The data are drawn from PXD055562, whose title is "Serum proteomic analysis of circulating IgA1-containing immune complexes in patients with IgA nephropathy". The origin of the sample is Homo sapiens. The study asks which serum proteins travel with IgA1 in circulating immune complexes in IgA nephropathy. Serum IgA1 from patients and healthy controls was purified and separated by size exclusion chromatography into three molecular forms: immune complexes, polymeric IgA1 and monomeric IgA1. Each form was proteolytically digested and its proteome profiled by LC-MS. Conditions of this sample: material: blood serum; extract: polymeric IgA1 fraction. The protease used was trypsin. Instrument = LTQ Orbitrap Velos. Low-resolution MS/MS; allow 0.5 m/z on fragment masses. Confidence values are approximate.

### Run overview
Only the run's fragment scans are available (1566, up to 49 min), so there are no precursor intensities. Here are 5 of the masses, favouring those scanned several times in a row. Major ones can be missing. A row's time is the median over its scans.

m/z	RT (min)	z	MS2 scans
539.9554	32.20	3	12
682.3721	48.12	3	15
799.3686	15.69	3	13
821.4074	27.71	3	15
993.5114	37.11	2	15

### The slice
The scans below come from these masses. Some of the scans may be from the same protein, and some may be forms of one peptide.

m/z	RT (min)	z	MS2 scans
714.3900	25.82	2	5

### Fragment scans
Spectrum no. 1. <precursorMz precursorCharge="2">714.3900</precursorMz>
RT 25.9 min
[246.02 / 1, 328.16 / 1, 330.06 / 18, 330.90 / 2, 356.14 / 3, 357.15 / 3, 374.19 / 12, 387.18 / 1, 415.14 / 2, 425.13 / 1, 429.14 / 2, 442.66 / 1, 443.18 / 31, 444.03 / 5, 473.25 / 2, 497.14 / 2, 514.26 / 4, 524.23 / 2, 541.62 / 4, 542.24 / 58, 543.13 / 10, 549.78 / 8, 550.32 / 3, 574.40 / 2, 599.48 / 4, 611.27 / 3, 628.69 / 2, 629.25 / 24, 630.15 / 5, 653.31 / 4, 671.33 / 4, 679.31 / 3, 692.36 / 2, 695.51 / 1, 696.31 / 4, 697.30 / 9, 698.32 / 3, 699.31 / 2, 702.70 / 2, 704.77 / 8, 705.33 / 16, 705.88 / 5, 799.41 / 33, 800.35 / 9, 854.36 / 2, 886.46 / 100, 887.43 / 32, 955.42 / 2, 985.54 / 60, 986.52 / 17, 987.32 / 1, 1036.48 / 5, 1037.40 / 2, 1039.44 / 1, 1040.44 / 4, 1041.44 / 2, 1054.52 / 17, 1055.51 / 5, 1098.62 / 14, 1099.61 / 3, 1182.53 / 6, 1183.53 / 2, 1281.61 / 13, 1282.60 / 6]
Candidate: M[Oxidation]PEPAKFAPAPKK
Match confidence: probable, 95%
Peak annotations:
356.14 → b3-H2O
374.19 → b3
443.18 → y4
444.03 → y4 isotope
514.26 → a5
524.23 → b5-H2O
542.24 → b5
543.13 → b5 isotope
611.27 → y6
653.31 → b6-NH3
705.33 → prec-H2O++
799.41 → b7-H2O
886.46 → y8
887.43 → y8 isotope
985.54 → b9
986.52 → b9 isotope
1054.52 → y10
1055.51 → y10 isotope
1281.61 → b12
1282.60 → b12 isotope

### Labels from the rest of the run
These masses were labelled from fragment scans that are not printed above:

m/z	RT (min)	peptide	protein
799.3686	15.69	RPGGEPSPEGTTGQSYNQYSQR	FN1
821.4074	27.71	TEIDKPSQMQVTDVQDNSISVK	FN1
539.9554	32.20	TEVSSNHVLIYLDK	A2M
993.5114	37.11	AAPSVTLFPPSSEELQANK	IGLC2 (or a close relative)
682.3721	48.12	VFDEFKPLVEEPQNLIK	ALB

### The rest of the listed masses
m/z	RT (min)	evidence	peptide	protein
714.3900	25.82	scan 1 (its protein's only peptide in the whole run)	M[Oxidation]PEPAKFAPAPKK	H2BC20P (or a close relative) (rests on one peptide)